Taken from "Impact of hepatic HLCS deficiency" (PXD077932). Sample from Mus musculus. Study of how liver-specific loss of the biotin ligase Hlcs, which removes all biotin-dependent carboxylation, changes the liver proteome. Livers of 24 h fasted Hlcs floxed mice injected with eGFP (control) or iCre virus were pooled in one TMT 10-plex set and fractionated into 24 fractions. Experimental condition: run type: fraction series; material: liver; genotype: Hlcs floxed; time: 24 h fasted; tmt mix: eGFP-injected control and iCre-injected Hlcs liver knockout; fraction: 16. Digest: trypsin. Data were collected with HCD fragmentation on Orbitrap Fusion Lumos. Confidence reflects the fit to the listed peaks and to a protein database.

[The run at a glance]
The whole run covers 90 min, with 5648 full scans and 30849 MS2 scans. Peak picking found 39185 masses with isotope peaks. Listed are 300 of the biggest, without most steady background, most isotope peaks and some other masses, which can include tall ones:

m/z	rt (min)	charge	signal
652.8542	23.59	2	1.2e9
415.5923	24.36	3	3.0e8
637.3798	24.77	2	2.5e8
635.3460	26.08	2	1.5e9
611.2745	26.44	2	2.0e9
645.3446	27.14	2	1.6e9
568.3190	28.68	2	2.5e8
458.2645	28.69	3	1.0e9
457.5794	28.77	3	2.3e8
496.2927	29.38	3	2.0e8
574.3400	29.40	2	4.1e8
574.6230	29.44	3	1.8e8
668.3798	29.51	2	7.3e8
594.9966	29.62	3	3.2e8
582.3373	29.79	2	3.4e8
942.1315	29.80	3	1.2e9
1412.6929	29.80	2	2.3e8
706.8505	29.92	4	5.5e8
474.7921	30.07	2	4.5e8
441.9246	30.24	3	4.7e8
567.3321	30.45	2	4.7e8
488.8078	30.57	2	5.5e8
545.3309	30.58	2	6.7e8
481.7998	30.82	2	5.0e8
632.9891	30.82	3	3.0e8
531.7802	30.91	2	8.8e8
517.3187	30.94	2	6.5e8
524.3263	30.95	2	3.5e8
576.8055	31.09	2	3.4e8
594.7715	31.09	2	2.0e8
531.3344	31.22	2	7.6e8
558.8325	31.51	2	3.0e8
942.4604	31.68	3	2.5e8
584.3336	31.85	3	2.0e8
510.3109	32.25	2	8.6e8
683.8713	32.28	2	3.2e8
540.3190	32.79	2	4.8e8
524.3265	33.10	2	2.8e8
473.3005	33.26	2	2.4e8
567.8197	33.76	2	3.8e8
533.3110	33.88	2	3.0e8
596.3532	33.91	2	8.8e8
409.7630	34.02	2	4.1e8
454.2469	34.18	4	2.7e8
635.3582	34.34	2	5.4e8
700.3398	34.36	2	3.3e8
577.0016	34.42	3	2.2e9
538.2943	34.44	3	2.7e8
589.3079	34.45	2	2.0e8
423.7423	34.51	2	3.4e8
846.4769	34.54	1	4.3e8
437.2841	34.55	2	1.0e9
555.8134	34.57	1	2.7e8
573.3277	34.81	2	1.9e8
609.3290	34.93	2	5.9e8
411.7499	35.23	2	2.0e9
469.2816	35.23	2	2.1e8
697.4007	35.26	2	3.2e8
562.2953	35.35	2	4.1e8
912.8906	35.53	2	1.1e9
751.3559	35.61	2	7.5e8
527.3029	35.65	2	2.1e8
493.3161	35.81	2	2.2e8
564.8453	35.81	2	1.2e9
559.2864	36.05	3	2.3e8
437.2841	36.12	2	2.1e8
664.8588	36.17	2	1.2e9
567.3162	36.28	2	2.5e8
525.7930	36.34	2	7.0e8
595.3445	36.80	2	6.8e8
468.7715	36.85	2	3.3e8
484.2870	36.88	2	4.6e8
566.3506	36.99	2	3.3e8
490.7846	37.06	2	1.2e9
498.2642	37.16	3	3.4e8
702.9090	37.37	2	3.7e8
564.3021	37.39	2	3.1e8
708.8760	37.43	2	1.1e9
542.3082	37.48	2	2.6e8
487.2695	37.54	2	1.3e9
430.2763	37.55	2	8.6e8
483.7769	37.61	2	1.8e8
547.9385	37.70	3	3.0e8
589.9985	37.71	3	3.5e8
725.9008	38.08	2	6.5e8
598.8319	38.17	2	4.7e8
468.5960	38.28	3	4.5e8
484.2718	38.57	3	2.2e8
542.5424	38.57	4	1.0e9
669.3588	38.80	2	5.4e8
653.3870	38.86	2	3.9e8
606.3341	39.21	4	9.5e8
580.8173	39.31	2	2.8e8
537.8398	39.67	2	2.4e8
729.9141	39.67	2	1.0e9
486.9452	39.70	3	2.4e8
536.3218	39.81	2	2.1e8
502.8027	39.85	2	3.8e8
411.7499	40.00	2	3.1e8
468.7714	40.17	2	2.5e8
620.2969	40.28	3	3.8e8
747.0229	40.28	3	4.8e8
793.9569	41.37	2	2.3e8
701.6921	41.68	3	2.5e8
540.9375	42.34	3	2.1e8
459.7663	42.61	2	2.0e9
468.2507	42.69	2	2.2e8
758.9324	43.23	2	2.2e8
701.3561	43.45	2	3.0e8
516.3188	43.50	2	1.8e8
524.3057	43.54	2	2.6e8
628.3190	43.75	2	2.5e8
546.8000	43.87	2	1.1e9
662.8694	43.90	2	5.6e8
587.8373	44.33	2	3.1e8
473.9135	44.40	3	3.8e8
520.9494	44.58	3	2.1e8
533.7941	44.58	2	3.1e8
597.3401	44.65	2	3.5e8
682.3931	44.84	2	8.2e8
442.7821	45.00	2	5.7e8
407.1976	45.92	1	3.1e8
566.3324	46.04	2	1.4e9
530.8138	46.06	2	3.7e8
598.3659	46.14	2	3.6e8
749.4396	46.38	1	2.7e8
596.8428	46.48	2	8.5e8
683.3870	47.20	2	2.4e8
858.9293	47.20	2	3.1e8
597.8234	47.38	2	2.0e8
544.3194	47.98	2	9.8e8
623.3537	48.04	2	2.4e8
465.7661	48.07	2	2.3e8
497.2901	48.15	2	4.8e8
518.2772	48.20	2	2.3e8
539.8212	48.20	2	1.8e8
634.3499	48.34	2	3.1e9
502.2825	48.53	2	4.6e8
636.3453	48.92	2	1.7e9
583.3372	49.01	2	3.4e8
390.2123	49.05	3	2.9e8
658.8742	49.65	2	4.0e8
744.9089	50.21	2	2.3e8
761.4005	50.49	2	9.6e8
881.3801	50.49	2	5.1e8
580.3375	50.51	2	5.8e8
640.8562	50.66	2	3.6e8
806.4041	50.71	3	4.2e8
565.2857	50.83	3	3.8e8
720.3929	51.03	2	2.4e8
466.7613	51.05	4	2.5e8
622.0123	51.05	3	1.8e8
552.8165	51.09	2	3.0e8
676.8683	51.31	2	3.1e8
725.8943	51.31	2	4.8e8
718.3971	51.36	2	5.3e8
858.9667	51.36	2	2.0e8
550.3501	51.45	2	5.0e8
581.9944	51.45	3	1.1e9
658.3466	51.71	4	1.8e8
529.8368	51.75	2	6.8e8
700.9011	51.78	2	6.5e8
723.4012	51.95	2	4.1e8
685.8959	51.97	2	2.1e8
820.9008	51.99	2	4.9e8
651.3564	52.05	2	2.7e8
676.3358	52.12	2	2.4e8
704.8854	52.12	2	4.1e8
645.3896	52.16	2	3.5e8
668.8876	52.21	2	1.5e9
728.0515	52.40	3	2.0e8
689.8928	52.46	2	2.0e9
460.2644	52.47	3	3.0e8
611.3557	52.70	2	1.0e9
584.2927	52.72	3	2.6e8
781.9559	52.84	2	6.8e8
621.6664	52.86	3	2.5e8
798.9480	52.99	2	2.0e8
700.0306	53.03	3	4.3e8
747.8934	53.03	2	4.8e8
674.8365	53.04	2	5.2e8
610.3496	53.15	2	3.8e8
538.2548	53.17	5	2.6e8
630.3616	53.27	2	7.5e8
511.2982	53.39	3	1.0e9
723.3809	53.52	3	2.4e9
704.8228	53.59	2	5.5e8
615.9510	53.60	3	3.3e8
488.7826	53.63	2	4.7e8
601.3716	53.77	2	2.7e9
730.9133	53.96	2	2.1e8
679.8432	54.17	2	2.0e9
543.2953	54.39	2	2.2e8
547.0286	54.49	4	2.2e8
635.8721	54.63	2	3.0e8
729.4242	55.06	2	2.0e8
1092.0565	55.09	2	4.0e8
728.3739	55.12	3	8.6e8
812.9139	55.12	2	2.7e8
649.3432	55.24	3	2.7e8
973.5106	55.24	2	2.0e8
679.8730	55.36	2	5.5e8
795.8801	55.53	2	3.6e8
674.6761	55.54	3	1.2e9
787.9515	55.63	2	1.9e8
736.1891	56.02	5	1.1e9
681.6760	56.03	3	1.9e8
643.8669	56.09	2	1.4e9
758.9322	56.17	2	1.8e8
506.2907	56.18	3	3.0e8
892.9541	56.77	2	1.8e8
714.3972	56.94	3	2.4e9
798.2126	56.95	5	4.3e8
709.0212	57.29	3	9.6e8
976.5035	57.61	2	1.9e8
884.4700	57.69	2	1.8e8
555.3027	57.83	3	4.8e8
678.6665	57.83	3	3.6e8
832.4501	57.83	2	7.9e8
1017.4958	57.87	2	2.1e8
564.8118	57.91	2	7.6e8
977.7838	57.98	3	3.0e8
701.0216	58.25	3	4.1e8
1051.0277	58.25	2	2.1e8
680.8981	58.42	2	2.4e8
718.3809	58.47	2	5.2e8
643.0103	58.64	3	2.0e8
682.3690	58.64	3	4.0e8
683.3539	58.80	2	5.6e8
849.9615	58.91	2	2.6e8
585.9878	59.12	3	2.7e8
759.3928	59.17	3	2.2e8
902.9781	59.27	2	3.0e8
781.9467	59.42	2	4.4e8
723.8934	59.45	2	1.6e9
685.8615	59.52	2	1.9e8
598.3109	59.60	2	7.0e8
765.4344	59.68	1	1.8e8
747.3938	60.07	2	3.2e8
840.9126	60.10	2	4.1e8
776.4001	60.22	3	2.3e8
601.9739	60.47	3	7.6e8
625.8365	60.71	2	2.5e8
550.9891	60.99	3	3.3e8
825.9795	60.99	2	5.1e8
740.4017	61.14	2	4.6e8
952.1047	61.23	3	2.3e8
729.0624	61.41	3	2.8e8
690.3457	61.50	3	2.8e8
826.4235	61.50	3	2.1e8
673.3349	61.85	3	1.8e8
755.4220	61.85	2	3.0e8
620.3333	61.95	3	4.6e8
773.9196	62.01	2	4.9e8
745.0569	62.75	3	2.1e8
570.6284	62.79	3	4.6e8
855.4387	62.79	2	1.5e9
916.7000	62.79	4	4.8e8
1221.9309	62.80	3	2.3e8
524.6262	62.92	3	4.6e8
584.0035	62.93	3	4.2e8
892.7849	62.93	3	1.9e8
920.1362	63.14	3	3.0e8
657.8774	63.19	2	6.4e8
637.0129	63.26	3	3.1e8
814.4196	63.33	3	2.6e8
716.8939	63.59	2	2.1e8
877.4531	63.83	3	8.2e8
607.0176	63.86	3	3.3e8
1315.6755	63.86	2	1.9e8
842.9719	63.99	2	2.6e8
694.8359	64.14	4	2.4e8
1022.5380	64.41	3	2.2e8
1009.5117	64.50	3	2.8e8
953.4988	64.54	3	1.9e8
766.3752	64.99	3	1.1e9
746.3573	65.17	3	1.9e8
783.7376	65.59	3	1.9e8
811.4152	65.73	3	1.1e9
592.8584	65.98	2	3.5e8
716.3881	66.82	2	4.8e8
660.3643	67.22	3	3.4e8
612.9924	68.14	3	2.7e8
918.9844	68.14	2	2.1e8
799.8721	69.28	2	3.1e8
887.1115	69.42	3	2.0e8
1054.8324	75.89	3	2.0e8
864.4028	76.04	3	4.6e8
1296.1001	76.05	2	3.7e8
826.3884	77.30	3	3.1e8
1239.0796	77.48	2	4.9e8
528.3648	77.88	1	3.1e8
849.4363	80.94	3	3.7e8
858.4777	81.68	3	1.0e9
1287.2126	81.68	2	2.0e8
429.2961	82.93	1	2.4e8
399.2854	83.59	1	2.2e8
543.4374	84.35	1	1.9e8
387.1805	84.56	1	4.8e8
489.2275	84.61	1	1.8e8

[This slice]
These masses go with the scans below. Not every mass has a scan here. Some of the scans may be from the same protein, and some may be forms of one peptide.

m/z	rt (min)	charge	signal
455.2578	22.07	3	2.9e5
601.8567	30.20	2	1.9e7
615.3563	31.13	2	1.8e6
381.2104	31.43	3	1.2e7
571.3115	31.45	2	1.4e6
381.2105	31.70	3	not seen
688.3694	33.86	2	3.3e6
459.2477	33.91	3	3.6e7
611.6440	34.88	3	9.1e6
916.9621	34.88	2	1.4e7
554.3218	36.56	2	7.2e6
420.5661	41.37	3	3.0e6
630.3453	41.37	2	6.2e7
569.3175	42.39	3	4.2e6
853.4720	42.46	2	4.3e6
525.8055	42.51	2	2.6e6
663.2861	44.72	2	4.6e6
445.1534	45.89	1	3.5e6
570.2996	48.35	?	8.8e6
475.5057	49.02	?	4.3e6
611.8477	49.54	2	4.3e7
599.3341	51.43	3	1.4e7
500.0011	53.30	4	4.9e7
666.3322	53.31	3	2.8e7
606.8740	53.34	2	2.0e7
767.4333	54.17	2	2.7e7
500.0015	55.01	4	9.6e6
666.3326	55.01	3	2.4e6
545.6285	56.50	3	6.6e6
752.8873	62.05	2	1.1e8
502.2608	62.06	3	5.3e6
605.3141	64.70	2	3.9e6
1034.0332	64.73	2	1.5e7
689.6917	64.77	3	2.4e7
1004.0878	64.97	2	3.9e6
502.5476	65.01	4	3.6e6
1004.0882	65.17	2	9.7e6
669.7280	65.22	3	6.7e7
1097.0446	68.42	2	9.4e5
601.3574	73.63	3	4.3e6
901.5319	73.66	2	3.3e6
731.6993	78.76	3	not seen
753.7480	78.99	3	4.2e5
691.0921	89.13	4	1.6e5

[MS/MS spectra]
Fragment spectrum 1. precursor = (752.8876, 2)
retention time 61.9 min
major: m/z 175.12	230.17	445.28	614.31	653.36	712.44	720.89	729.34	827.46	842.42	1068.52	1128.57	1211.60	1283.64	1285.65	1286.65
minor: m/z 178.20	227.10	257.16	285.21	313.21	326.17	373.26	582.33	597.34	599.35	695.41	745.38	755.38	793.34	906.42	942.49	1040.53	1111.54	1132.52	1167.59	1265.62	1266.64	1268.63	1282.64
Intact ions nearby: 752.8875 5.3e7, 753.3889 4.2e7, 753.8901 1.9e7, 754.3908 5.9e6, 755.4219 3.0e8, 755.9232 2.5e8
First choice: [+229.1629]-M[+15.9949]WDDLPEVVR
Assignment confidence: high
Ion assignments: 175.12 -> y1, 230.17 -> cleaved tag, 257.16 -> y2-17, 326.17 -> int. DLP, 373.26 -> y3, 582.33 -> y5-17, 599.35 -> y5, 614.31 -> b3-64, 695.41 -> y6-17, 712.44 -> y6, 720.89 -> precursor-64^2, 729.34 -> b4-64, 793.34 -> b4, 827.46 -> y7, 842.42 -> b5-64, 906.42 -> b5, 942.49 -> y8, 1068.52 -> b7-64, 1111.54 -> y9-17, 1128.57 -> y9, 1132.52 -> b7, 1167.59 -> b8-64

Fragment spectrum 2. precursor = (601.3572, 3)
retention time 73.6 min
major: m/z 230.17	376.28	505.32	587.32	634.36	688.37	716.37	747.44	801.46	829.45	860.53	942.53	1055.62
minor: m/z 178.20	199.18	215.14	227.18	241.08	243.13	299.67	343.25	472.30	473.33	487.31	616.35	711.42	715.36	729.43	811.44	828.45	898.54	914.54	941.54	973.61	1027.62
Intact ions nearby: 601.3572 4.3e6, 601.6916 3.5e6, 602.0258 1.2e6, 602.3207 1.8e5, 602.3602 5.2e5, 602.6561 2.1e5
First choice: [+229.1629]-LEDEILLLEEK[+229.1629]
Assignment confidence: high
Ion assignments: 199.18 -> int. IL-28, 215.14 -> int. EI-28, 227.18 -> int. IL, 230.17 -> cleaved tag, 243.13 -> int. EI, 343.25 -> b1, 376.28 -> y1, 472.30 -> b2, 487.31 -> y6^2, 505.32 -> y2, 587.32 -> b3, 616.35 -> y3-18, 634.36 -> y3, 688.37 -> a4, 716.37 -> b4, 729.43 -> y4-18, 747.44 -> y4, 801.46 -> a5, 811.44 -> b5-18, 829.45 -> b5, 860.53 -> y5, 914.54 -> a6, 942.53 -> b6, 973.61 -> y6, 1027.62 -> a7, 1055.62 -> b7

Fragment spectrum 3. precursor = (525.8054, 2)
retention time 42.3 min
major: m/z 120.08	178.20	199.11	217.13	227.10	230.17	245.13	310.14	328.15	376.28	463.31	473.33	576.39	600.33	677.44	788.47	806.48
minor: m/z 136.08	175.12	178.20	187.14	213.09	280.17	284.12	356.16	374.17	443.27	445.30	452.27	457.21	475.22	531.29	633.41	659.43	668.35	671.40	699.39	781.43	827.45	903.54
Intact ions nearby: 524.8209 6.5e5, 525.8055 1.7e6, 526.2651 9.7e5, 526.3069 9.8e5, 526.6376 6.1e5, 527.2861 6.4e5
First choice: FPETLSK[+229.1629]
Assignment confidence: high
Ion assignments: 120.08 -> immonium F, 199.11 -> int. PE-28, 217.13 -> a2, 227.10 -> int. PE, 230.17 -> cleaved tag, 245.13 -> b2, 310.14 -> int. PET-18, 328.15 -> int. PET, 356.16 -> b3-18, 374.17 -> b3, 376.28 -> y1, 443.27 -> y6-18^2, 445.30 -> y2-18, 452.27 -> y6^2, 457.21 -> b4-18, 463.31 -> y2, 475.22 -> b4, 576.39 -> y3, 659.43 -> y4-18, 677.44 -> y4, 788.47 -> y5-18, 806.48 -> y5, 903.54 -> y6

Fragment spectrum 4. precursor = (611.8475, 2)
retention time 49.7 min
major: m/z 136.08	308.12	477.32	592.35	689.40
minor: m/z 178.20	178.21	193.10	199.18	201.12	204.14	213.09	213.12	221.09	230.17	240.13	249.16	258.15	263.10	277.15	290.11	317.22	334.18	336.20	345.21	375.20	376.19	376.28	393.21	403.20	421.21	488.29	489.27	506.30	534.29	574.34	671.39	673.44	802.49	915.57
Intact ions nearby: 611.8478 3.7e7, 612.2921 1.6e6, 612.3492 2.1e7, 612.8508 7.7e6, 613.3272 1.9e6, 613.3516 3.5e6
First choice: SGYLLPDTK[+229.1629]
Assignment confidence: high
Ion assignments: 136.08 -> immonium Y, 193.10 -> int. GY-28, 213.09 -> int. PD, 221.09 -> int. GY, 230.17 -> cleaved tag, 249.16 -> int. YL-28, 277.15 -> int. YL, 290.11 -> b3-18, 308.12 -> b3, 334.18 -> int. GYL, 336.20 -> y4-18^2, 345.21 -> y4^2, 376.28 -> y1, 393.21 -> a4, 403.20 -> b4-18, 421.21 -> b4, 477.32 -> y2, 506.30 -> a5, 534.29 -> b5, 574.34 -> y3-18, 592.35 -> y3, 671.39 -> y4-18, 689.40 -> y4, 802.49 -> y5, 915.57 -> y6

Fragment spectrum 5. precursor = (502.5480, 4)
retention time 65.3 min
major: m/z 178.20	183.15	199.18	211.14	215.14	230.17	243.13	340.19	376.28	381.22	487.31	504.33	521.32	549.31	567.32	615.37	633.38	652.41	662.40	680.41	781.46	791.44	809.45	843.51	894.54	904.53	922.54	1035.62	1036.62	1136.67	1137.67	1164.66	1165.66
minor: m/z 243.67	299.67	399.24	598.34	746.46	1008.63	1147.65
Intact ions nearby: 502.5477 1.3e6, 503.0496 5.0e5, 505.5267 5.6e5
First choice: EIRPALELLEPIEQK[+229.1629]
Assignment confidence: high
Ion assignments: 183.15 -> int. PI-28, 211.14 -> int. PI, 215.14 -> a2, 230.17 -> cleaved tag, 243.13 -> b2, 340.19 -> int. LEP, 376.28 -> y1, 381.22 -> b3-18, 399.24 -> b3, 487.31 -> y2-17, 504.33 -> y2, 549.31 -> b5-18, 567.32 -> b5, 615.37 -> y3-18, 633.38 -> y3, 652.41 -> a6, 662.40 -> b6-18, 680.41 -> b6, 746.46 -> y4, 781.46 -> a7, 791.44 -> b7-18, 809.45 -> b7, 843.51 -> y5, 894.54 -> a8, 904.53 -> b8-18, 922.54 -> b8, 1035.62 -> b9, 1036.62 -> b9 13C, 1136.67 -> a10, 1164.66 -> b10

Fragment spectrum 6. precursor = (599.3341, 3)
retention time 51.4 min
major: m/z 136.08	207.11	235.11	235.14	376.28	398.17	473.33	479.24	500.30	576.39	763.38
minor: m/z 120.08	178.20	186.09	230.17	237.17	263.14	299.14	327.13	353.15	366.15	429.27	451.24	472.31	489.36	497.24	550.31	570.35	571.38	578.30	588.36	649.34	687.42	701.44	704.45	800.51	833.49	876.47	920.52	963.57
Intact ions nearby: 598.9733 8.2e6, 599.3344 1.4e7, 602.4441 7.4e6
First choice: HGGGGIVANLSEQSLK[+229.1629]
Assignment confidence: high
Ion assignments: 230.17 -> cleaved tag, 366.15 -> b5, 376.28 -> y1, 451.24 -> a6, 479.24 -> b6, 489.36 -> y2, 550.31 -> a7, 576.39 -> y3, 578.30 -> b7, 649.34 -> b8, 687.42 -> y4-17, 704.45 -> y4, 763.38 -> b9, 833.49 -> y5, 876.47 -> b10, 920.52 -> y6

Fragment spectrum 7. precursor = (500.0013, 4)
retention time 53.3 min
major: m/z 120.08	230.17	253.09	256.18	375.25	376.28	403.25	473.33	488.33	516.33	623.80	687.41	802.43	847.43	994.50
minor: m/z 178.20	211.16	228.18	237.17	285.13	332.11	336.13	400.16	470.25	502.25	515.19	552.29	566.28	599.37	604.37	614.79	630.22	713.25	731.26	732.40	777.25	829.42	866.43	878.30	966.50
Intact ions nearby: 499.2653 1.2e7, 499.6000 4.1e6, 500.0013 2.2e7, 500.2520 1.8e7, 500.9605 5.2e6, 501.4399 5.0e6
First choice: RVFITDDFHDM[+15.9949]MPK[+229.1629]
Assignment confidence: fairly high
Ion assignments: 120.08 -> b2-17^2, 228.18 -> a2, 230.17 -> cleaved tag, 237.17 -> y2^2, 253.09 -> int. HD, 256.18 -> b2, 285.13 -> int. FH, 332.11 -> int. TDD, 375.25 -> a3, 376.28 -> y1, 400.16 -> int. DFH, 403.25 -> b3, 470.25 -> y6-64^2, 473.33 -> y2, 488.33 -> a4, 502.25 -> y6^2, 515.19 -> int. DDFH, 516.33 -> b4, 566.28 -> b9^2, 599.37 -> b5-18, 604.37 -> y3, 614.79 -> b10-18^2, 623.80 -> b10^2, 687.41 -> y4-64, 732.40 -> b6, 802.43 -> y5-64, 829.42 -> b7-18, 847.43 -> b7, 866.43 -> y5, 966.50 -> a8, 994.50 -> b8

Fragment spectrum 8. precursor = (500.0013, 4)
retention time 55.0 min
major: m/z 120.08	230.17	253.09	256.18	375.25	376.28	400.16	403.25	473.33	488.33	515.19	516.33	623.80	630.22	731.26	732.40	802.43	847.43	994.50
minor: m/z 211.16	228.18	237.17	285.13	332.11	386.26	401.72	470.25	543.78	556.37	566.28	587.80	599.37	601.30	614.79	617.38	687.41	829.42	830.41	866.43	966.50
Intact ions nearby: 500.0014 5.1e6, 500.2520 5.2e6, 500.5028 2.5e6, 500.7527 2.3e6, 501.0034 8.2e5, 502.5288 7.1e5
The same precursor as scan 7, but 2 min later. A modification may sit on another residue here, which would move the fragments between the two sites. The peaks in common include that scan's b7, b8, b9^2, b10^2, y1, y2, y2^2 and y5.
First choice: RVFITDDFHDMM[+15.9949]PK[+229.1629]
Assignment confidence: medium
Next best: RVFITDDFHDM[+15.9949]MPK[+229.1629] (very low)
The site of the modification is ambiguous.
Ion assignments for the leading candidate: 120.08 -> b2-17^2, 228.18 -> a2, 230.17 -> cleaved tag, 237.17 -> y2^2, 253.09 -> int. HD, 256.18 -> b2, 285.13 -> int. FH, 332.11 -> int. TDD, 375.25 -> a3, 376.28 -> y1, 400.16 -> int. DFH, 403.25 -> b3, 473.33 -> y2, 488.33 -> a4, 515.19 -> int. DDFH, 516.33 -> b4, 556.37 -> y3-64, 566.28 -> b9^2, 599.37 -> b5-18, 614.79 -> b10-18^2, 617.38 -> b5, 623.80 -> b10^2, 687.41 -> y4-64, 732.40 -> b6, 802.43 -> y5-64, 829.42 -> b7-18, 830.41 -> b7-17, 847.43 -> b7, 866.43 -> y5, 966.50 -> a8, 994.50 -> b8

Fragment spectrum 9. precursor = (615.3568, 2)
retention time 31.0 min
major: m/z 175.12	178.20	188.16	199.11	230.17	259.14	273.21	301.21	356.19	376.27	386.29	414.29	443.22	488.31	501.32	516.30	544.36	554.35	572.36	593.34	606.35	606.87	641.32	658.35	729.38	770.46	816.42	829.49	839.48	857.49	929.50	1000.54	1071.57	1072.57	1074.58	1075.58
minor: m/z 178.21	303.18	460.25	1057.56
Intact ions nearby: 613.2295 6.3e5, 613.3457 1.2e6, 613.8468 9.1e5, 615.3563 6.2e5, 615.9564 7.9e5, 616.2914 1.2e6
First choice: [+229.1629]-AISAPTSPTR
Assignment confidence: high
Ion assignments: 175.12 -> y1, 199.11 -> int. PT, 230.17 -> cleaved tag, 259.14 -> y2-17, 273.21 -> a1, 301.21 -> b1, 356.19 -> y3-17, 386.29 -> a2, 414.29 -> b2, 443.22 -> y4-17, 460.25 -> y4, 501.32 -> b3, 544.36 -> a4, 554.35 -> b4-18, 572.36 -> b4, 606.35 -> precursor-18^2, 641.32 -> y6-17, 658.35 -> y6, 729.38 -> y7, 770.46 -> b6, 816.42 -> y8, 829.49 -> a7, 839.48 -> b7-18, 857.49 -> b7, 929.50 -> y9

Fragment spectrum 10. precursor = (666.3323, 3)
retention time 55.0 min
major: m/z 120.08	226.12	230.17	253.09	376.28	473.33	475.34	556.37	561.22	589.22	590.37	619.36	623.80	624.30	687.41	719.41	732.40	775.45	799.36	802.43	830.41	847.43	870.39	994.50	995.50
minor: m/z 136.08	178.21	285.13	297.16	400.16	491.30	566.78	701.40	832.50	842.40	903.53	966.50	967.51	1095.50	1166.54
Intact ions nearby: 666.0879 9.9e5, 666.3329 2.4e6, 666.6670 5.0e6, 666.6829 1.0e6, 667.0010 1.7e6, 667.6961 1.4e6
Same neutral mass as scan 7, at another charge, but 2 min later. The peaks in common include that scan's b6, b7, b8, b10^2, y1 and y2.
First choice: RVFITDDFHDM[+15.9949]MPK[+229.1629]
Assignment confidence: low
Next best: RVFITDDFHDMM[+15.9949]PK[+229.1629] (very low)
The site of the modification is ambiguous.
Ion assignments for the leading candidate: 120.08 -> b2-17^2, 230.17 -> cleaved tag, 253.09 -> int. HD, 285.13 -> int. FH, 376.28 -> y1, 400.16 -> int. DFH, 473.33 -> y2, 623.80 -> b10^2, 624.30 -> y8-18^2, 687.41 -> y4-64, 732.40 -> b6, 802.43 -> y5-64, 830.41 -> b7-17, 847.43 -> b7, 966.50 -> a8, 967.51 -> a8 13C, 994.50 -> b8, 995.50 -> b8 13C

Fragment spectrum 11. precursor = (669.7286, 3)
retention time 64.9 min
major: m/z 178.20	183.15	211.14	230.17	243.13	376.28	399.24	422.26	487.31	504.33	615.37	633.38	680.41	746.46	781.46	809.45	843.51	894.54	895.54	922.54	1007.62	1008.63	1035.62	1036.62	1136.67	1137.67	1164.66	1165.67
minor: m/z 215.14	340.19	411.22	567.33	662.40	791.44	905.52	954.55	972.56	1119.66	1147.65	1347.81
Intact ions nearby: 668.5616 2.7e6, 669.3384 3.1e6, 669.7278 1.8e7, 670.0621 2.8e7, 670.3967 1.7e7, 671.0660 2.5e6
Same neutral mass as scan 5, in a different charge state and at about the same time. Shared peaks include that scan's b8, b9, b10, y1, y2, y3, y4 and y5.
First choice: EIRPALELLEPIEQK[+229.1629]
Assignment confidence: high
Ion assignments: 183.15 -> int. PI-28, 211.14 -> int. PI, 215.14 -> a2, 230.17 -> cleaved tag, 243.13 -> b2, 340.19 -> int. LEP, 376.28 -> y1, 399.24 -> b3, 411.22 -> int. PALE, 422.26 -> y5^2, 487.31 -> y2-17, 504.33 -> y2, 567.33 -> b5, 615.37 -> y3-18, 633.38 -> y3, 662.40 -> b6-18, 680.41 -> b6, 746.46 -> y4, 781.46 -> a7, 791.44 -> b7-18, 809.45 -> b7, 843.51 -> y5, 894.54 -> a8, 895.54 -> a8 13C, 922.54 -> b8, 954.55 -> y6-18, 972.56 -> y6, 1007.62 -> a9, 1035.62 -> b9, 1136.67 -> a10, 1164.66 -> b10

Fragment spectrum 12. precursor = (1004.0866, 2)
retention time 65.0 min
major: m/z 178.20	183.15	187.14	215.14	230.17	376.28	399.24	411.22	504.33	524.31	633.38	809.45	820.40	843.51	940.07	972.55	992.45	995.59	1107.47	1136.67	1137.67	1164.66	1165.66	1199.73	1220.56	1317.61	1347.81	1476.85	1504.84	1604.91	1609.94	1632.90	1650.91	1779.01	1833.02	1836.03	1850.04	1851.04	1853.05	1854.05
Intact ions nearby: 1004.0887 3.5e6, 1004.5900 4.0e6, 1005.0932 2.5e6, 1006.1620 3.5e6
Same neutral mass as scan 5, at another charge and at about the same time. Shared peaks include that scan's b3, b7, b10, y1, y2, y3 and y5.
First choice: EIRPALELLEPIEQK[+229.1629]
Assignment confidence: high
Ion assignments: 215.14 -> a2, 230.17 -> cleaved tag, 376.28 -> y1, 399.24 -> b3, 411.22 -> int. PALE, 504.33 -> y2, 524.31 -> int. PALEL, 633.38 -> y3, 809.45 -> b7, 843.51 -> y5, 972.55 -> y6, 1136.67 -> a10, 1137.67 -> a10 13C, 1164.66 -> b10

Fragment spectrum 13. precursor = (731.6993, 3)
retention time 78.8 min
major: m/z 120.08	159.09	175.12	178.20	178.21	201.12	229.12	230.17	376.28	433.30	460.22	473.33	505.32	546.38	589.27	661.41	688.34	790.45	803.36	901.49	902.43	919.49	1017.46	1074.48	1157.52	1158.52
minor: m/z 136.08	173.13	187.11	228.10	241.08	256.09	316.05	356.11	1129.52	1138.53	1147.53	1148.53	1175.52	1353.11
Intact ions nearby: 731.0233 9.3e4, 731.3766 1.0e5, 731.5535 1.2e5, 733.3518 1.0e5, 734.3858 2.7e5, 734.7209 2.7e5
First choice: [+229.1629]-DDEVDVDGTVEEDLGK[+229.1629]
Assignment confidence: high
Ion assignments: 173.13 -> int. TV-28, 201.12 -> int. TV, 229.12 -> int. EV, 230.17 -> cleaved tag, 376.28 -> y1, 433.30 -> y2, 460.22 -> b2, 546.38 -> y3, 589.27 -> b3, 661.41 -> y4, 688.34 -> b4, 790.45 -> y5, 803.36 -> b5, 901.49 -> y6-18, 902.43 -> b6, 919.49 -> y6, 1017.46 -> b7, 1074.48 -> b8, 1147.53 -> a9, 1148.53 -> a9 13C, 1157.52 -> b9-18, 1158.52 -> b9-18 13C, 1175.52 -> b9

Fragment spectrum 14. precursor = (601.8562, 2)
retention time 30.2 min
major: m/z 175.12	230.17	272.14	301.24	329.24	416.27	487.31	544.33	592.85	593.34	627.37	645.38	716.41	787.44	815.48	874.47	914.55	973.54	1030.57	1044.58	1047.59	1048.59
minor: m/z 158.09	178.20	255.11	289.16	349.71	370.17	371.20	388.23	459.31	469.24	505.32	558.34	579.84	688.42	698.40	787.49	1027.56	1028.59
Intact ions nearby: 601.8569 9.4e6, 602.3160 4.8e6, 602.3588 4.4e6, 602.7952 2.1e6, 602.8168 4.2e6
First choice: [+229.1629]-VSAGTAVVNR
Assignment confidence: high
Ion assignments: 158.09 -> y1-17, 175.12 -> y1, 230.17 -> cleaved tag, 272.14 -> y2-17, 289.16 -> y2, 301.24 -> a1, 329.24 -> b1, 371.20 -> y3-17, 388.23 -> y3, 416.27 -> b2, 459.31 -> a3, 487.31 -> b3, 544.33 -> b4, 558.34 -> y5, 592.85 -> precursor-18^2, 593.34 -> precursor-17^2, 627.37 -> b5-18, 645.38 -> b5, 688.42 -> a6, 698.40 -> b6-18, 716.41 -> b6, 787.44 -> y8, 787.49 -> a7, 815.48 -> b7, 874.47 -> y9, 914.55 -> b8, 1028.59 -> b9

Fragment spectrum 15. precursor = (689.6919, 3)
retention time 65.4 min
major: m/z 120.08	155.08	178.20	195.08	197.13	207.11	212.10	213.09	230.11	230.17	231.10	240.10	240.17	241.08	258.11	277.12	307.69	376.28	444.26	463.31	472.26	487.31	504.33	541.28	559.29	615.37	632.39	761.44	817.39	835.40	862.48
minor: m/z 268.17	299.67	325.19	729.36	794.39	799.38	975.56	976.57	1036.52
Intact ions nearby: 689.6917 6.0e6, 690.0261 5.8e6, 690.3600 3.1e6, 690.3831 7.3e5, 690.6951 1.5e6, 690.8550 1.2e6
First choice: QEPGLGFSFELTEQQK[+229.1629]
Assignment confidence: high
Ion assignments: 120.08 -> immonium F, 155.08 -> int. PG, 213.09 -> int. TE-18, 230.11 -> a2, 230.17 -> cleaved tag, 231.10 -> int. TE, 240.10 -> b2-18, 241.08 -> b2-17, 258.11 -> b2, 268.17 -> int. PGL, 277.12 -> int. FE, 325.19 -> int. PGLG, 376.28 -> y1, 472.26 -> int. PGLGF, 487.31 -> y2-17, 504.33 -> y2, 559.29 -> int. PGLGFS, 615.37 -> y3-17, 632.39 -> y3, 729.36 -> b7, 761.44 -> y4, 862.48 -> y5, 975.56 -> y6, 976.57 -> y6 13C

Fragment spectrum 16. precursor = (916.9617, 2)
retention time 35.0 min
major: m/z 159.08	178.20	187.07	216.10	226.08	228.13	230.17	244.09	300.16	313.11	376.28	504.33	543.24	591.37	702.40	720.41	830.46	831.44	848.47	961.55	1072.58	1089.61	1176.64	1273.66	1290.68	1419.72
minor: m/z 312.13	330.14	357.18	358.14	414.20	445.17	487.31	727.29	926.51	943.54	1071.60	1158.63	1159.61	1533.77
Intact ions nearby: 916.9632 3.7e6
First choice: DALNENSQLQESQK[+229.1629]
Assignment confidence: high
Ion assignments: 159.08 -> a2, 187.07 -> b2, 216.10 -> int. SQ, 226.08 -> int. NE-18, 228.13 -> int. LN, 230.17 -> cleaved tag, 244.09 -> int. NE, 300.16 -> b3, 312.13 -> int. NSQ-18, 330.14 -> int. NSQ, 357.18 -> int. LNE, 358.14 -> int. NEN, 376.28 -> y1, 414.20 -> b4, 445.17 -> int. NENS, 487.31 -> y2-17, 504.33 -> y2, 543.24 -> b5, 591.37 -> y3, 702.40 -> y4-18, 720.41 -> y4, 727.29 -> b7-17, 830.46 -> y5-18, 831.44 -> y5-17, 848.47 -> y5, 943.54 -> y6-18, 961.55 -> y6, 1071.60 -> y7-18, 1072.58 -> y7-17, 1089.61 -> y7, 1158.63 -> y8-18, 1159.61 -> y8-17, 1176.64 -> y8, 1273.66 -> y9-17, 1290.68 -> y9, 1419.72 -> y10, 1533.77 -> y11

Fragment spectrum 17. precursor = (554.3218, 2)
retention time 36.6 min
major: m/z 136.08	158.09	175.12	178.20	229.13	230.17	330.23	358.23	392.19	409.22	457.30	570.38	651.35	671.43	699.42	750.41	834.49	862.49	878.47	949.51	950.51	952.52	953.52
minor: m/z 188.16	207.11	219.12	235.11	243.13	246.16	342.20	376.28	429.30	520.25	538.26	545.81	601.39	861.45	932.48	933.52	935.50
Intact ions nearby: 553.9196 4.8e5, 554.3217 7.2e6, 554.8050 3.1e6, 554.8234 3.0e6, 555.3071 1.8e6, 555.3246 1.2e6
First choice: [+229.1629]-QVIEYAR
Assignment confidence: high
Ion assignments: 136.08 -> immonium Y, 158.09 -> y1-17, 175.12 -> y1, 207.11 -> int. YA-28, 229.13 -> y2-17, 230.17 -> cleaved tag, 235.11 -> int. YA, 243.13 -> int. IE, 246.16 -> y2, 330.23 -> a1, 342.20 -> int. VIE, 358.23 -> b1, 392.19 -> y3-17, 409.22 -> y3, 429.30 -> a2, 457.30 -> b2, 520.25 -> y4-18, 538.26 -> y4, 545.81 -> precursor-17^2, 570.38 -> b3, 651.35 -> y5, 671.43 -> a4, 699.42 -> b4, 750.41 -> y6, 834.49 -> a5, 862.49 -> b5, 933.52 -> b6

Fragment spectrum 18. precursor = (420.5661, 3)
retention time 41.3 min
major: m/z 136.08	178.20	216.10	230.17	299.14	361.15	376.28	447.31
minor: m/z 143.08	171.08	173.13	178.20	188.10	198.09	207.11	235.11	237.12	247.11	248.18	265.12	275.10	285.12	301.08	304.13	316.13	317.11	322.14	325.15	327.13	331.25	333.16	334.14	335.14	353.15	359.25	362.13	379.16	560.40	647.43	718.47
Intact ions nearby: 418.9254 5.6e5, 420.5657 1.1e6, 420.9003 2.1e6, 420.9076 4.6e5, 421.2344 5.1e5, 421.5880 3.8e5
First choice: NTYYASIAK[+229.1629]
Assignment confidence: high
Ion assignments: 136.08 -> immonium Y, 188.10 -> a2, 198.09 -> b2-18, 207.11 -> int. YA-28, 216.10 -> b2, 230.17 -> cleaved tag, 235.11 -> int. YA, 237.12 -> int. TY-28, 247.11 -> int. TY-18, 265.12 -> int. TY, 299.14 -> int. YY-28, 304.13 -> int. YAS-18, 322.14 -> int. YAS, 327.13 -> int. YY, 359.25 -> y1-17, 361.15 -> b3-18, 362.13 -> b3-17, 376.28 -> y1, 379.16 -> b3, 447.31 -> y2, 560.40 -> y3, 647.43 -> y4, 718.47 -> y5

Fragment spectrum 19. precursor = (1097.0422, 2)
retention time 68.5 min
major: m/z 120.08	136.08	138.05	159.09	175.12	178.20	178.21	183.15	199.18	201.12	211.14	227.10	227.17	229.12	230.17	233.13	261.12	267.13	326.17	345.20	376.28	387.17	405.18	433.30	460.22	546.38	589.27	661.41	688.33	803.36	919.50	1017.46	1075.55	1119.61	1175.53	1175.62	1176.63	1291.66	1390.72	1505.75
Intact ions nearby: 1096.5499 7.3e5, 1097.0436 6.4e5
Same neutral mass as scan 13, at another charge, but 10 min earlier. The peaks in common include scan 13's b5, b7, b9, y1, y2, y3, y4 and y6.
First choice: [+229.1629]-DDEVDVDGTVEEDLGK[+229.1629]
Assignment confidence: high
Ion assignments: 201.12 -> int. TV, 229.12 -> int. EV, 230.17 -> cleaved tag, 345.20 -> b1, 376.28 -> y1, 433.30 -> y2, 460.22 -> b2, 546.38 -> y3, 589.27 -> b3, 661.41 -> y4, 688.33 -> b4, 803.36 -> b5, 919.50 -> y6, 1017.46 -> b7, 1119.61 -> y8, 1175.53 -> b9, 1176.63 -> y9, 1291.66 -> y10, 1390.72 -> y11, 1505.75 -> y12

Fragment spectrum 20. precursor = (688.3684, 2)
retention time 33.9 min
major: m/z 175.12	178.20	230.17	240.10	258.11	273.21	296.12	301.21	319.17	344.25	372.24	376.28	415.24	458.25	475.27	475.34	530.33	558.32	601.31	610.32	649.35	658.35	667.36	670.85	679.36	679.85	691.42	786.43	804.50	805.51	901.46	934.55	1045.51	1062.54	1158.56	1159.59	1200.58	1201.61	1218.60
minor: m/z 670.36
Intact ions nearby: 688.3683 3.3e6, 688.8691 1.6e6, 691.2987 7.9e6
First choice: [+229.1629]-AAWEVDSGRR
Assignment confidence: high
Ion assignments: 175.12 -> y1, 230.17 -> cleaved tag, 273.21 -> a1, 301.21 -> b1, 344.25 -> a2, 372.24 -> b2, 458.25 -> y4-17, 475.27 -> y4, 530.33 -> a3, 558.32 -> b3, 601.31 -> b9^2, 679.36 -> precursor-18^2, 679.85 -> precursor-17^2, 786.43 -> b5, 901.46 -> b6, 1045.51 -> b8, 1201.61 -> b9

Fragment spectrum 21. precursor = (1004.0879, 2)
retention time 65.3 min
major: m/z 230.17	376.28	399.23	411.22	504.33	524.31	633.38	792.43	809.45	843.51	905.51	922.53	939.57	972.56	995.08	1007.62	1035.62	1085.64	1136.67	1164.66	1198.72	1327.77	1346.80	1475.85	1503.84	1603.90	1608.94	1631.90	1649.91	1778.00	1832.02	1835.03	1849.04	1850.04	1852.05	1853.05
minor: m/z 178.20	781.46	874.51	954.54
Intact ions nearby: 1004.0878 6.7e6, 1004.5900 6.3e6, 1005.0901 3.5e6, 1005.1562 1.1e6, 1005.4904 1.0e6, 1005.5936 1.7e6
The same neutral mass as scan 5, in a different charge state and at about the same time. Shared peaks include scan 5's b7, b8, b9, b10, y1, y2, y3 and y5.
First choice: EIRPALELLEPIEQK[+229.1629]
Assignment confidence: high
Ion assignments: 230.17 -> cleaved tag, 376.28 -> y1, 399.23 -> b3, 411.22 -> int. PALE, 504.33 -> y2, 524.31 -> int. PALEL, 633.38 -> y3, 781.46 -> a7, 792.43 -> b7-17, 809.45 -> b7, 843.51 -> y5, 874.51 -> y13-17^2, 905.51 -> b8-17, 922.53 -> b8, 939.57 -> y14^2, 954.54 -> y6-18, 972.56 -> y6, 995.08 -> precursor-18^2, 1007.62 -> a9, 1035.62 -> b9, 1085.64 -> y7, 1136.67 -> a10, 1164.66 -> b10, 1198.72 -> y8, 1327.77 -> y9, 1475.85 -> a13, 1503.84 -> b13, 1603.90 -> a14, 1608.94 -> y12, 1631.90 -> b14

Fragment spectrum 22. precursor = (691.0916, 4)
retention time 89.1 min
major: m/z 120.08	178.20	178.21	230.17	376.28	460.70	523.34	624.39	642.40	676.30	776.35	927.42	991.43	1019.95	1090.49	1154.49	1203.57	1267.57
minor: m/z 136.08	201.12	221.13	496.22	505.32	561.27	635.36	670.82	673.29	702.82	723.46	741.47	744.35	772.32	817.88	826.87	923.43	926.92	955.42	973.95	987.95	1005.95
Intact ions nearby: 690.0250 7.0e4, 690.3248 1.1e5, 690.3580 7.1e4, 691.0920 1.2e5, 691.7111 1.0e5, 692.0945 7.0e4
First choice: [+229.1629]-ESDDPM[+15.9949]AYIHFTAEGEVTFK[+229.1629]
Assignment confidence: high
Ion assignments: 120.08 -> immonium F, 136.08 -> immonium Y, 201.12 -> int. VT, 230.17 -> cleaved tag, 376.28 -> y1, 523.34 -> y2, 561.27 -> b3, 624.39 -> y3, 676.30 -> b4, 702.82 -> b10^2, 723.46 -> y4, 776.35 -> b11^2, 817.88 -> b12-18^2, 826.87 -> b12^2, 926.92 -> b14^2, 927.42 -> b7-64, 955.42 -> b15^2, 991.43 -> b7, 1019.95 -> b16^2, 1090.49 -> b8-64, 1154.49 -> b8, 1203.57 -> b9-64, 1267.57 -> b9

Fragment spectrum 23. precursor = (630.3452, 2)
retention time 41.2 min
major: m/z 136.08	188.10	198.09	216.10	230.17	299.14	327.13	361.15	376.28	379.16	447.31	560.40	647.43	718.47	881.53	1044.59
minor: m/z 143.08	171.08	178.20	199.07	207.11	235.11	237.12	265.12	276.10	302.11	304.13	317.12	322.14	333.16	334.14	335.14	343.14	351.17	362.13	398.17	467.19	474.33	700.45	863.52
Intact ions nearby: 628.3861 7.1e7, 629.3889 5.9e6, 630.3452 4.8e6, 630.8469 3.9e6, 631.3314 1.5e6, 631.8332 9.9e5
The same neutral mass as scan 18, at another charge and at about the same time. The peaks in common include that scan's b2, b3, y1, y2, y3, y4 and y5.
First choice: NTYYASIAK[+229.1629]
Assignment confidence: high
Ion assignments: 136.08 -> immonium Y, 188.10 -> a2, 198.09 -> b2-18, 199.07 -> b2-17, 207.11 -> int. YA-28, 216.10 -> b2, 230.17 -> cleaved tag, 235.11 -> int. YA, 237.12 -> int. TY-28, 265.12 -> int. TY, 299.14 -> int. YY-28, 304.13 -> int. YAS-18, 322.14 -> int. YAS, 327.13 -> int. YY, 351.17 -> a3, 361.15 -> b3-18, 362.13 -> b3-17, 376.28 -> y1, 379.16 -> b3, 398.17 -> int. YYA, 447.31 -> y2, 560.40 -> y3, 647.43 -> y4, 700.45 -> y5-18, 718.47 -> y5, 863.52 -> y6-18, 881.53 -> y6, 1044.59 -> y7

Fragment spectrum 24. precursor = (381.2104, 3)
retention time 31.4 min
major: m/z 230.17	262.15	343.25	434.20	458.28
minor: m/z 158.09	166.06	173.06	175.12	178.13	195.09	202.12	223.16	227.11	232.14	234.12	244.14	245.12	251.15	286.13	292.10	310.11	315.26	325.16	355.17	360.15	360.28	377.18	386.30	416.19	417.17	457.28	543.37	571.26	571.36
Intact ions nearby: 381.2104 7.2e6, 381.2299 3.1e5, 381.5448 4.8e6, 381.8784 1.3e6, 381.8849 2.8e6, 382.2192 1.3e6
First choice: [+229.1629]-LDLHGDSR
Assignment confidence: high
Ion assignments: 158.09 -> y1-17, 173.06 -> int. GD, 175.12 -> y1, 195.09 -> int. HG, 223.16 -> int. LH-28, 230.17 -> cleaved tag, 244.14 -> y2-18, 245.12 -> y2-17, 251.15 -> int. LH, 262.15 -> y2, 286.13 -> y5^2, 310.11 -> int. HGD, 315.26 -> a1, 343.25 -> b1, 360.15 -> y3-17, 377.18 -> y3, 416.19 -> y4-18, 417.17 -> y4-17, 434.20 -> y4, 458.28 -> b2, 543.37 -> a3, 571.26 -> y5, 571.36 -> b3

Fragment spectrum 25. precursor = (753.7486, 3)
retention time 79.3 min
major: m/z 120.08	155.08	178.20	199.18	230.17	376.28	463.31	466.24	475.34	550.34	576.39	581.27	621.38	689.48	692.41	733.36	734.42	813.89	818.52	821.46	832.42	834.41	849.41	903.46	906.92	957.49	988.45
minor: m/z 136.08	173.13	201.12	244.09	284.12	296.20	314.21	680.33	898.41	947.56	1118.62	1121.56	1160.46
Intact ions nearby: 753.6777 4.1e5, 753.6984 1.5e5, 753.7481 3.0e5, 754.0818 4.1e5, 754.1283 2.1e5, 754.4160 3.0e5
First choice: LISLTDENALAGNEELTVK[+229.1629]
Assignment confidence: high
Ion assignments: 173.13 -> int. IS-28, 199.18 -> a2, 201.12 -> int. IS, 230.17 -> cleaved tag, 244.09 -> int. EN, 296.20 -> b3-18, 314.21 -> b3, 376.28 -> y1, 475.34 -> y2, 576.39 -> y3, 689.48 -> y4, 818.52 -> y5, 947.56 -> y6, 957.49 -> b9, 1118.62 -> y8

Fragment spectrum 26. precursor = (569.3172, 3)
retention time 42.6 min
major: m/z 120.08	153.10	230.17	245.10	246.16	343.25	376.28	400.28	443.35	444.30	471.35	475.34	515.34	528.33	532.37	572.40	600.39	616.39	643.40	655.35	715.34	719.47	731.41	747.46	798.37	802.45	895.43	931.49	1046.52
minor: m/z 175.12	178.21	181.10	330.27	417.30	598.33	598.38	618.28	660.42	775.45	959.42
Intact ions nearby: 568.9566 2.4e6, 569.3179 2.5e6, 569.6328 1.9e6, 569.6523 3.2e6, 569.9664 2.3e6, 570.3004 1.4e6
First choice: [+229.1629]-ITATDAEDQGVK[+229.1629]
Assignment confidence: high
Ion assignments: 230.17 -> cleaved tag, 343.25 -> b1, 376.28 -> y1, 444.30 -> b2, 475.34 -> y2, 515.34 -> b3, 532.37 -> y3, 598.38 -> b4-18, 616.39 -> b4, 643.40 -> y4-17, 660.42 -> y4, 731.41 -> b5, 775.45 -> y5, 802.45 -> b6, 931.49 -> b7, 1046.52 -> b8

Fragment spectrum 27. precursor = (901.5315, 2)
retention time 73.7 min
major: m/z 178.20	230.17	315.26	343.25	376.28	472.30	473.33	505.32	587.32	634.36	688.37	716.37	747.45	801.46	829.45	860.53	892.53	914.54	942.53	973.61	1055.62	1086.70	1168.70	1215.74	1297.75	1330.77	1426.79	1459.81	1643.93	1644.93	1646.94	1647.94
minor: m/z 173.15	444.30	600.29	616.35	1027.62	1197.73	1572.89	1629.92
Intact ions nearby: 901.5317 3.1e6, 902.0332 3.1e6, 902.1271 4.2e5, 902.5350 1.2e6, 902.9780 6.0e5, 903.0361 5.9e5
The same neutral mass as scan 2, at another charge and at about the same time. Shared peaks include scan 2's b6, b7, y1, y2, y3, y4, y5 and y6.
First choice: [+229.1629]-LEDEILLLEEK[+229.1629]
Assignment confidence: high
Ion assignments: 230.17 -> cleaved tag, 315.26 -> a1, 343.25 -> b1, 376.28 -> y1, 444.30 -> a2, 472.30 -> b2, 505.32 -> y2, 587.32 -> b3, 616.35 -> y3-18, 634.36 -> y3, 688.37 -> a4, 716.37 -> b4, 747.45 -> y4, 801.46 -> a5, 829.45 -> b5, 860.53 -> y5, 892.53 -> precursor-18^2, 914.54 -> a6, 942.53 -> b6, 973.61 -> y6, 1027.62 -> a7, 1055.62 -> b7, 1086.70 -> y7, 1168.70 -> b8, 1197.73 -> y8-18, 1215.74 -> y8, 1297.75 -> b9, 1330.77 -> y9, 1426.79 -> b10, 1459.81 -> y10

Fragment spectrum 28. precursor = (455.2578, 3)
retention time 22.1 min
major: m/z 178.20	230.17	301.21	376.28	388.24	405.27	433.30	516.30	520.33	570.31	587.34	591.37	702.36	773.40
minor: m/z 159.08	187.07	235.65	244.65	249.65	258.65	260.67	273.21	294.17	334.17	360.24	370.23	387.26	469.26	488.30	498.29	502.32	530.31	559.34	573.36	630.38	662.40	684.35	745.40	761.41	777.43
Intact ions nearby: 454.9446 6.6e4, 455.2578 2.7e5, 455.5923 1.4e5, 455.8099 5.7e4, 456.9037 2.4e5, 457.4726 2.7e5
First choice: [+229.1629]-ASQADAASGK[+229.1629]
Assignment confidence: high
Ion assignments: 159.08 -> int. AS, 187.07 -> int. AD, 230.17 -> cleaved tag, 260.67 -> y3^2, 273.21 -> a1, 301.21 -> b1, 360.24 -> a2, 370.23 -> b2-18, 376.28 -> y1, 388.24 -> b2, 433.30 -> y2, 488.30 -> a3, 498.29 -> b3-18, 502.32 -> y3-18, 516.30 -> b3, 520.33 -> y3, 559.34 -> a4, 570.31 -> b4-17, 573.36 -> y4-18, 587.34 -> b4, 591.37 -> y4, 662.40 -> y5, 684.35 -> b5-18, 702.36 -> b5, 745.40 -> a6, 773.40 -> b6, 777.43 -> y6

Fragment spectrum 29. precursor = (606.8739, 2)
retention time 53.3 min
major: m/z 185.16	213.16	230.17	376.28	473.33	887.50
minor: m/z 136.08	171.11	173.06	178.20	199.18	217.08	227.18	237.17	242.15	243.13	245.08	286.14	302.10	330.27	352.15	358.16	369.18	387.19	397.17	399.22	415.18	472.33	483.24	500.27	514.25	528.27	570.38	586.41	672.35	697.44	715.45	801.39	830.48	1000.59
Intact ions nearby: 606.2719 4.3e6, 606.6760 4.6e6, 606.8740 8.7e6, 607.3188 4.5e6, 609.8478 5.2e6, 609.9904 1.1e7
First choice: VILGDELPK[+229.1629]
Assignment confidence: high
Ion assignments: 171.11 -> int. LG, 173.06 -> int. GD, 185.16 -> a2, 199.18 -> int. IL-28, 213.16 -> b2, 217.08 -> int. DE-28, 227.18 -> int. IL, 230.17 -> cleaved tag, 243.13 -> int. EL, 245.08 -> int. DE, 286.14 -> int. LGD, 302.10 -> int. GDE, 358.16 -> int. DEL, 376.28 -> y1, 399.22 -> int. ILGD, 415.18 -> int. LGDE, 473.33 -> y2, 586.41 -> y3, 697.44 -> y4-18, 715.45 -> y4, 830.48 -> y5, 887.50 -> y6, 1000.59 -> y7

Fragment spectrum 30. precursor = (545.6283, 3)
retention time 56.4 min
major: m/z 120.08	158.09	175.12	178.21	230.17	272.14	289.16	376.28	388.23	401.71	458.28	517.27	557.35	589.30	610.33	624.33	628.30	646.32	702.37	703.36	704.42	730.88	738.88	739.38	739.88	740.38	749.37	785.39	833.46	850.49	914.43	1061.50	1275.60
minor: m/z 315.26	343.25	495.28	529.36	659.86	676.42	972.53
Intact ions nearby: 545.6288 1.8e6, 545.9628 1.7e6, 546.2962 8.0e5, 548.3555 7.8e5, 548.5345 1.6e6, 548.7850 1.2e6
First choice: [+229.1629]-IDVFEREEVGGR
Assignment confidence: high
Ion assignments: 120.08 -> immonium F, 158.09 -> y1-17, 175.12 -> y1, 230.17 -> cleaved tag, 272.14 -> y3-17, 289.16 -> y3, 315.26 -> a1, 343.25 -> b1, 388.23 -> y4, 401.71 -> y7^2, 458.28 -> b2, 495.28 -> b6^2, 517.27 -> y5, 529.36 -> a3, 557.35 -> b3, 589.30 -> y10^2, 624.33 -> b8^2, 628.30 -> y6-18, 646.32 -> y6, 676.42 -> a4, 702.37 -> b10^2, 704.42 -> b4, 730.88 -> b11^2, 785.39 -> y7-17, 833.46 -> b5, 914.43 -> y8-17, 972.53 -> b6-17, 1061.50 -> y9-17, 1275.60 -> y11-17

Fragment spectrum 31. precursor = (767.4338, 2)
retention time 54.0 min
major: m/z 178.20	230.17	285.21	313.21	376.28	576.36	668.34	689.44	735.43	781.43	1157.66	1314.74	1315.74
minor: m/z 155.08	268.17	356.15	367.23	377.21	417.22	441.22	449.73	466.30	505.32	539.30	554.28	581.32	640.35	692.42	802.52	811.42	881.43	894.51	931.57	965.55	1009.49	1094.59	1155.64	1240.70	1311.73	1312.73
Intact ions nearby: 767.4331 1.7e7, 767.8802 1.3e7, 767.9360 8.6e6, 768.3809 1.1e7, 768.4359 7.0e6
First choice: [+229.1629]-M[+15.9949]PEEILAEK[+229.1629]
Assignment confidence: high
Ion assignments: 230.17 -> cleaved tag, 356.15 -> int. PEE, 376.28 -> y1, 377.21 -> b1, 505.32 -> y2, 539.30 -> b3-64, 576.36 -> y3, 668.34 -> b4-64, 689.44 -> y4, 735.43 -> precursor-64^2, 781.43 -> b5-64, 802.52 -> y5, 894.51 -> b6-64, 931.57 -> y6, 965.55 -> b7-64, 1094.59 -> b8-64, 1157.66 -> y8

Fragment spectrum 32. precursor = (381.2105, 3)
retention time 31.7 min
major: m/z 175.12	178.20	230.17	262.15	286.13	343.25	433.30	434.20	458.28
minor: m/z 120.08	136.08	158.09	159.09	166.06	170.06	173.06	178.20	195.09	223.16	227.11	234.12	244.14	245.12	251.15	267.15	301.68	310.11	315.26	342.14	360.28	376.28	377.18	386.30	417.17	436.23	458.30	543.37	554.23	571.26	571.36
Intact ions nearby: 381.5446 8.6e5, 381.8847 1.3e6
The same precursor as scan 24 and at about the same time. Shared peaks include that scan's b2, b3, y1, y2, y3, y4, y5 and y5^2.
First choice: [+229.1629]-LDLHGDSR
Assignment confidence: high
Ion assignments: 158.09 -> y1-17, 173.06 -> int. GD, 175.12 -> y1, 195.09 -> int. HG, 223.16 -> int. LH-28, 230.17 -> cleaved tag, 244.14 -> y2-18, 245.12 -> y2-17, 251.15 -> int. LH, 262.15 -> y2, 286.13 -> y5^2, 310.11 -> int. HGD, 315.26 -> a1, 343.25 -> b1, 377.18 -> y3, 417.17 -> y4-17, 434.20 -> y4, 458.28 -> b2, 543.37 -> a3, 554.23 -> y5-17, 571.26 -> y5, 571.36 -> b3

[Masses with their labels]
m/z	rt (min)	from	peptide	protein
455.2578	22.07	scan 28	[+229.1629]-ASQADAASGK[+229.1629]	Bdh1
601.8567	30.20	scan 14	[+229.1629]-VSAGTAVVNR	Psmb9
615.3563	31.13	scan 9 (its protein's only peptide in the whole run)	[+229.1629]-AISAPTSPTR	Mief1 (rests on one peptide)
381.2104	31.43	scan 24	[+229.1629]-LDLHGDSR	Ces1e
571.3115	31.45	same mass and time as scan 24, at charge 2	[+229.1629]-LDLHGDSR	Ces1e
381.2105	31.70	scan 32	[+229.1629]-LDLHGDSR	Ces1e
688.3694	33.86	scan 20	[+229.1629]-AAWEVDSGRR	Acadm
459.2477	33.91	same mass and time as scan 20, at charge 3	[+229.1629]-AAWEVDSGRR	Acadm
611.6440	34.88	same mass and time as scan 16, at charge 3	DALNENSQLQESQK[+229.1629]	Mia2
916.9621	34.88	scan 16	DALNENSQLQESQK[+229.1629]	Mia2
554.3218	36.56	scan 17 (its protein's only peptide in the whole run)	[+229.1629]-QVIEYAR	Psmd8 (rests on one peptide)
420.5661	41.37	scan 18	NTYYASIAK[+229.1629]	Acadm
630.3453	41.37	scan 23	NTYYASIAK[+229.1629]	Acadm
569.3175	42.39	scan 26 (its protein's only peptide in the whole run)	[+229.1629]-ITATDAEDQGVK[+229.1629]	Ranbp3 (rests on one peptide)
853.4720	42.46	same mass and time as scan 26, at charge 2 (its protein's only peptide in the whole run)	[+229.1629]-ITATDAEDQGVK[+229.1629]	Ranbp3 (rests on one peptide)
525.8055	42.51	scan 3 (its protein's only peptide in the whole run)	FPETLSK[+229.1629]	Uncharacterized protein (Q9D927) (rests on one peptide)
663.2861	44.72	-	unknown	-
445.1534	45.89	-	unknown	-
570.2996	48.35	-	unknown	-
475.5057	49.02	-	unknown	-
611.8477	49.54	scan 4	SGYLLPDTK[+229.1629]	Hsp90b1
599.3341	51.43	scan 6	HGGGGIVANLSEQSLK[+229.1629]	Ppp1r7
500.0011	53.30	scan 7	RVFITDDFHDM[+15.9949]MPK[+229.1629]	Hsp90b1
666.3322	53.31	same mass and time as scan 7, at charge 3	RVFITDDFHDM[+15.9949]MPK[+229.1629]	Hsp90b1
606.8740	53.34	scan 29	VILGDELPK[+229.1629]	Psmb9
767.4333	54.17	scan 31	[+229.1629]-M[+15.9949]PEEILAEK[+229.1629]	Ces1e
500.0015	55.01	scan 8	RVFITDDFHDMM[+15.9949]PK[+229.1629] (site uncertain)	Hsp90b1
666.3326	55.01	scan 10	RVFITDDFHDM[+15.9949]MPK[+229.1629] (site uncertain)	Hsp90b1
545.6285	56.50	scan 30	[+229.1629]-IDVFEREEVGGR	Pcyox1
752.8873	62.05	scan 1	[+229.1629]-M[+15.9949]WDDLPEVVR	Bdh1
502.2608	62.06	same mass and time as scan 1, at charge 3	[+229.1629]-M[+15.9949]WDDLPEVVR	Bdh1
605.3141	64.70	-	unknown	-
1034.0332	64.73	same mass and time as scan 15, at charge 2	QEPGLGFSFELTEQQK[+229.1629]	Acadm
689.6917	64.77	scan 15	QEPGLGFSFELTEQQK[+229.1629]	Acadm
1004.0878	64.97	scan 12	EIRPALELLEPIEQK[+229.1629]	Gdi2
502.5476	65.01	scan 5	EIRPALELLEPIEQK[+229.1629]	Gdi2
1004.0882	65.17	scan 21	EIRPALELLEPIEQK[+229.1629]	Gdi2
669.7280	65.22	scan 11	EIRPALELLEPIEQK[+229.1629]	Gdi2
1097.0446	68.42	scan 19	[+229.1629]-DDEVDVDGTVEEDLGK[+229.1629]	Hsp90b1
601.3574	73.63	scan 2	[+229.1629]-LEDEILLLEEK[+229.1629]	Mia2
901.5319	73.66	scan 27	[+229.1629]-LEDEILLLEEK[+229.1629]	Mia2
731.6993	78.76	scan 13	[+229.1629]-DDEVDVDGTVEEDLGK[+229.1629]	Hsp90b1
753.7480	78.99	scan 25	LISLTDENALAGNEELTVK[+229.1629]	Hsp90b1
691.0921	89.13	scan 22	[+229.1629]-ESDDPM[+15.9949]AYIHFTAEGEVTFK[+229.1629]	Hsp90b1

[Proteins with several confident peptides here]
- Scans 1 and 28: 2 peptides of D-beta-hydroxybutyrate dehydrogenase, mitochondrial (Bdh1, Q80XN0). These scans cover residues 47-56 and 260-269 of its 343 residues.
- Scans 2, 16 and 27: 2 peptides of Melanoma inhibitory activity protein 2 (Mia2, Q91ZV0). These scans cover residues 738-748 and 807-820 of its 1396 residues.
- Scans 4, 7, 8, 10, 13, 19, 22 and 25: 5 peptides of Endoplasmin (Hsp90b1, P08113). These scans cover residues 22-37, 117-135, 365-384, 415-428 and 725-733 of its 802 residues.
- Scans 14 and 29: 2 peptides of Proteasome subunit beta type-9 (Psmb9, P28076). These scans cover residues 40-49 and 207-215 of its 219 residues.
- Scans 15, 18, 20 and 23: 3 peptides of Medium-chain specific acyl-CoA dehydrogenase, mitochondrial (Acadm, P45952). These scans cover residues 31-46 and 340-358 of its 421 residues.
- Scans 24, 31 and 32: 2 peptides of Carboxylesterase 1E (Ces1e, Q64176). These scans cover residues 306-313 and 331-339 of its 562 residues.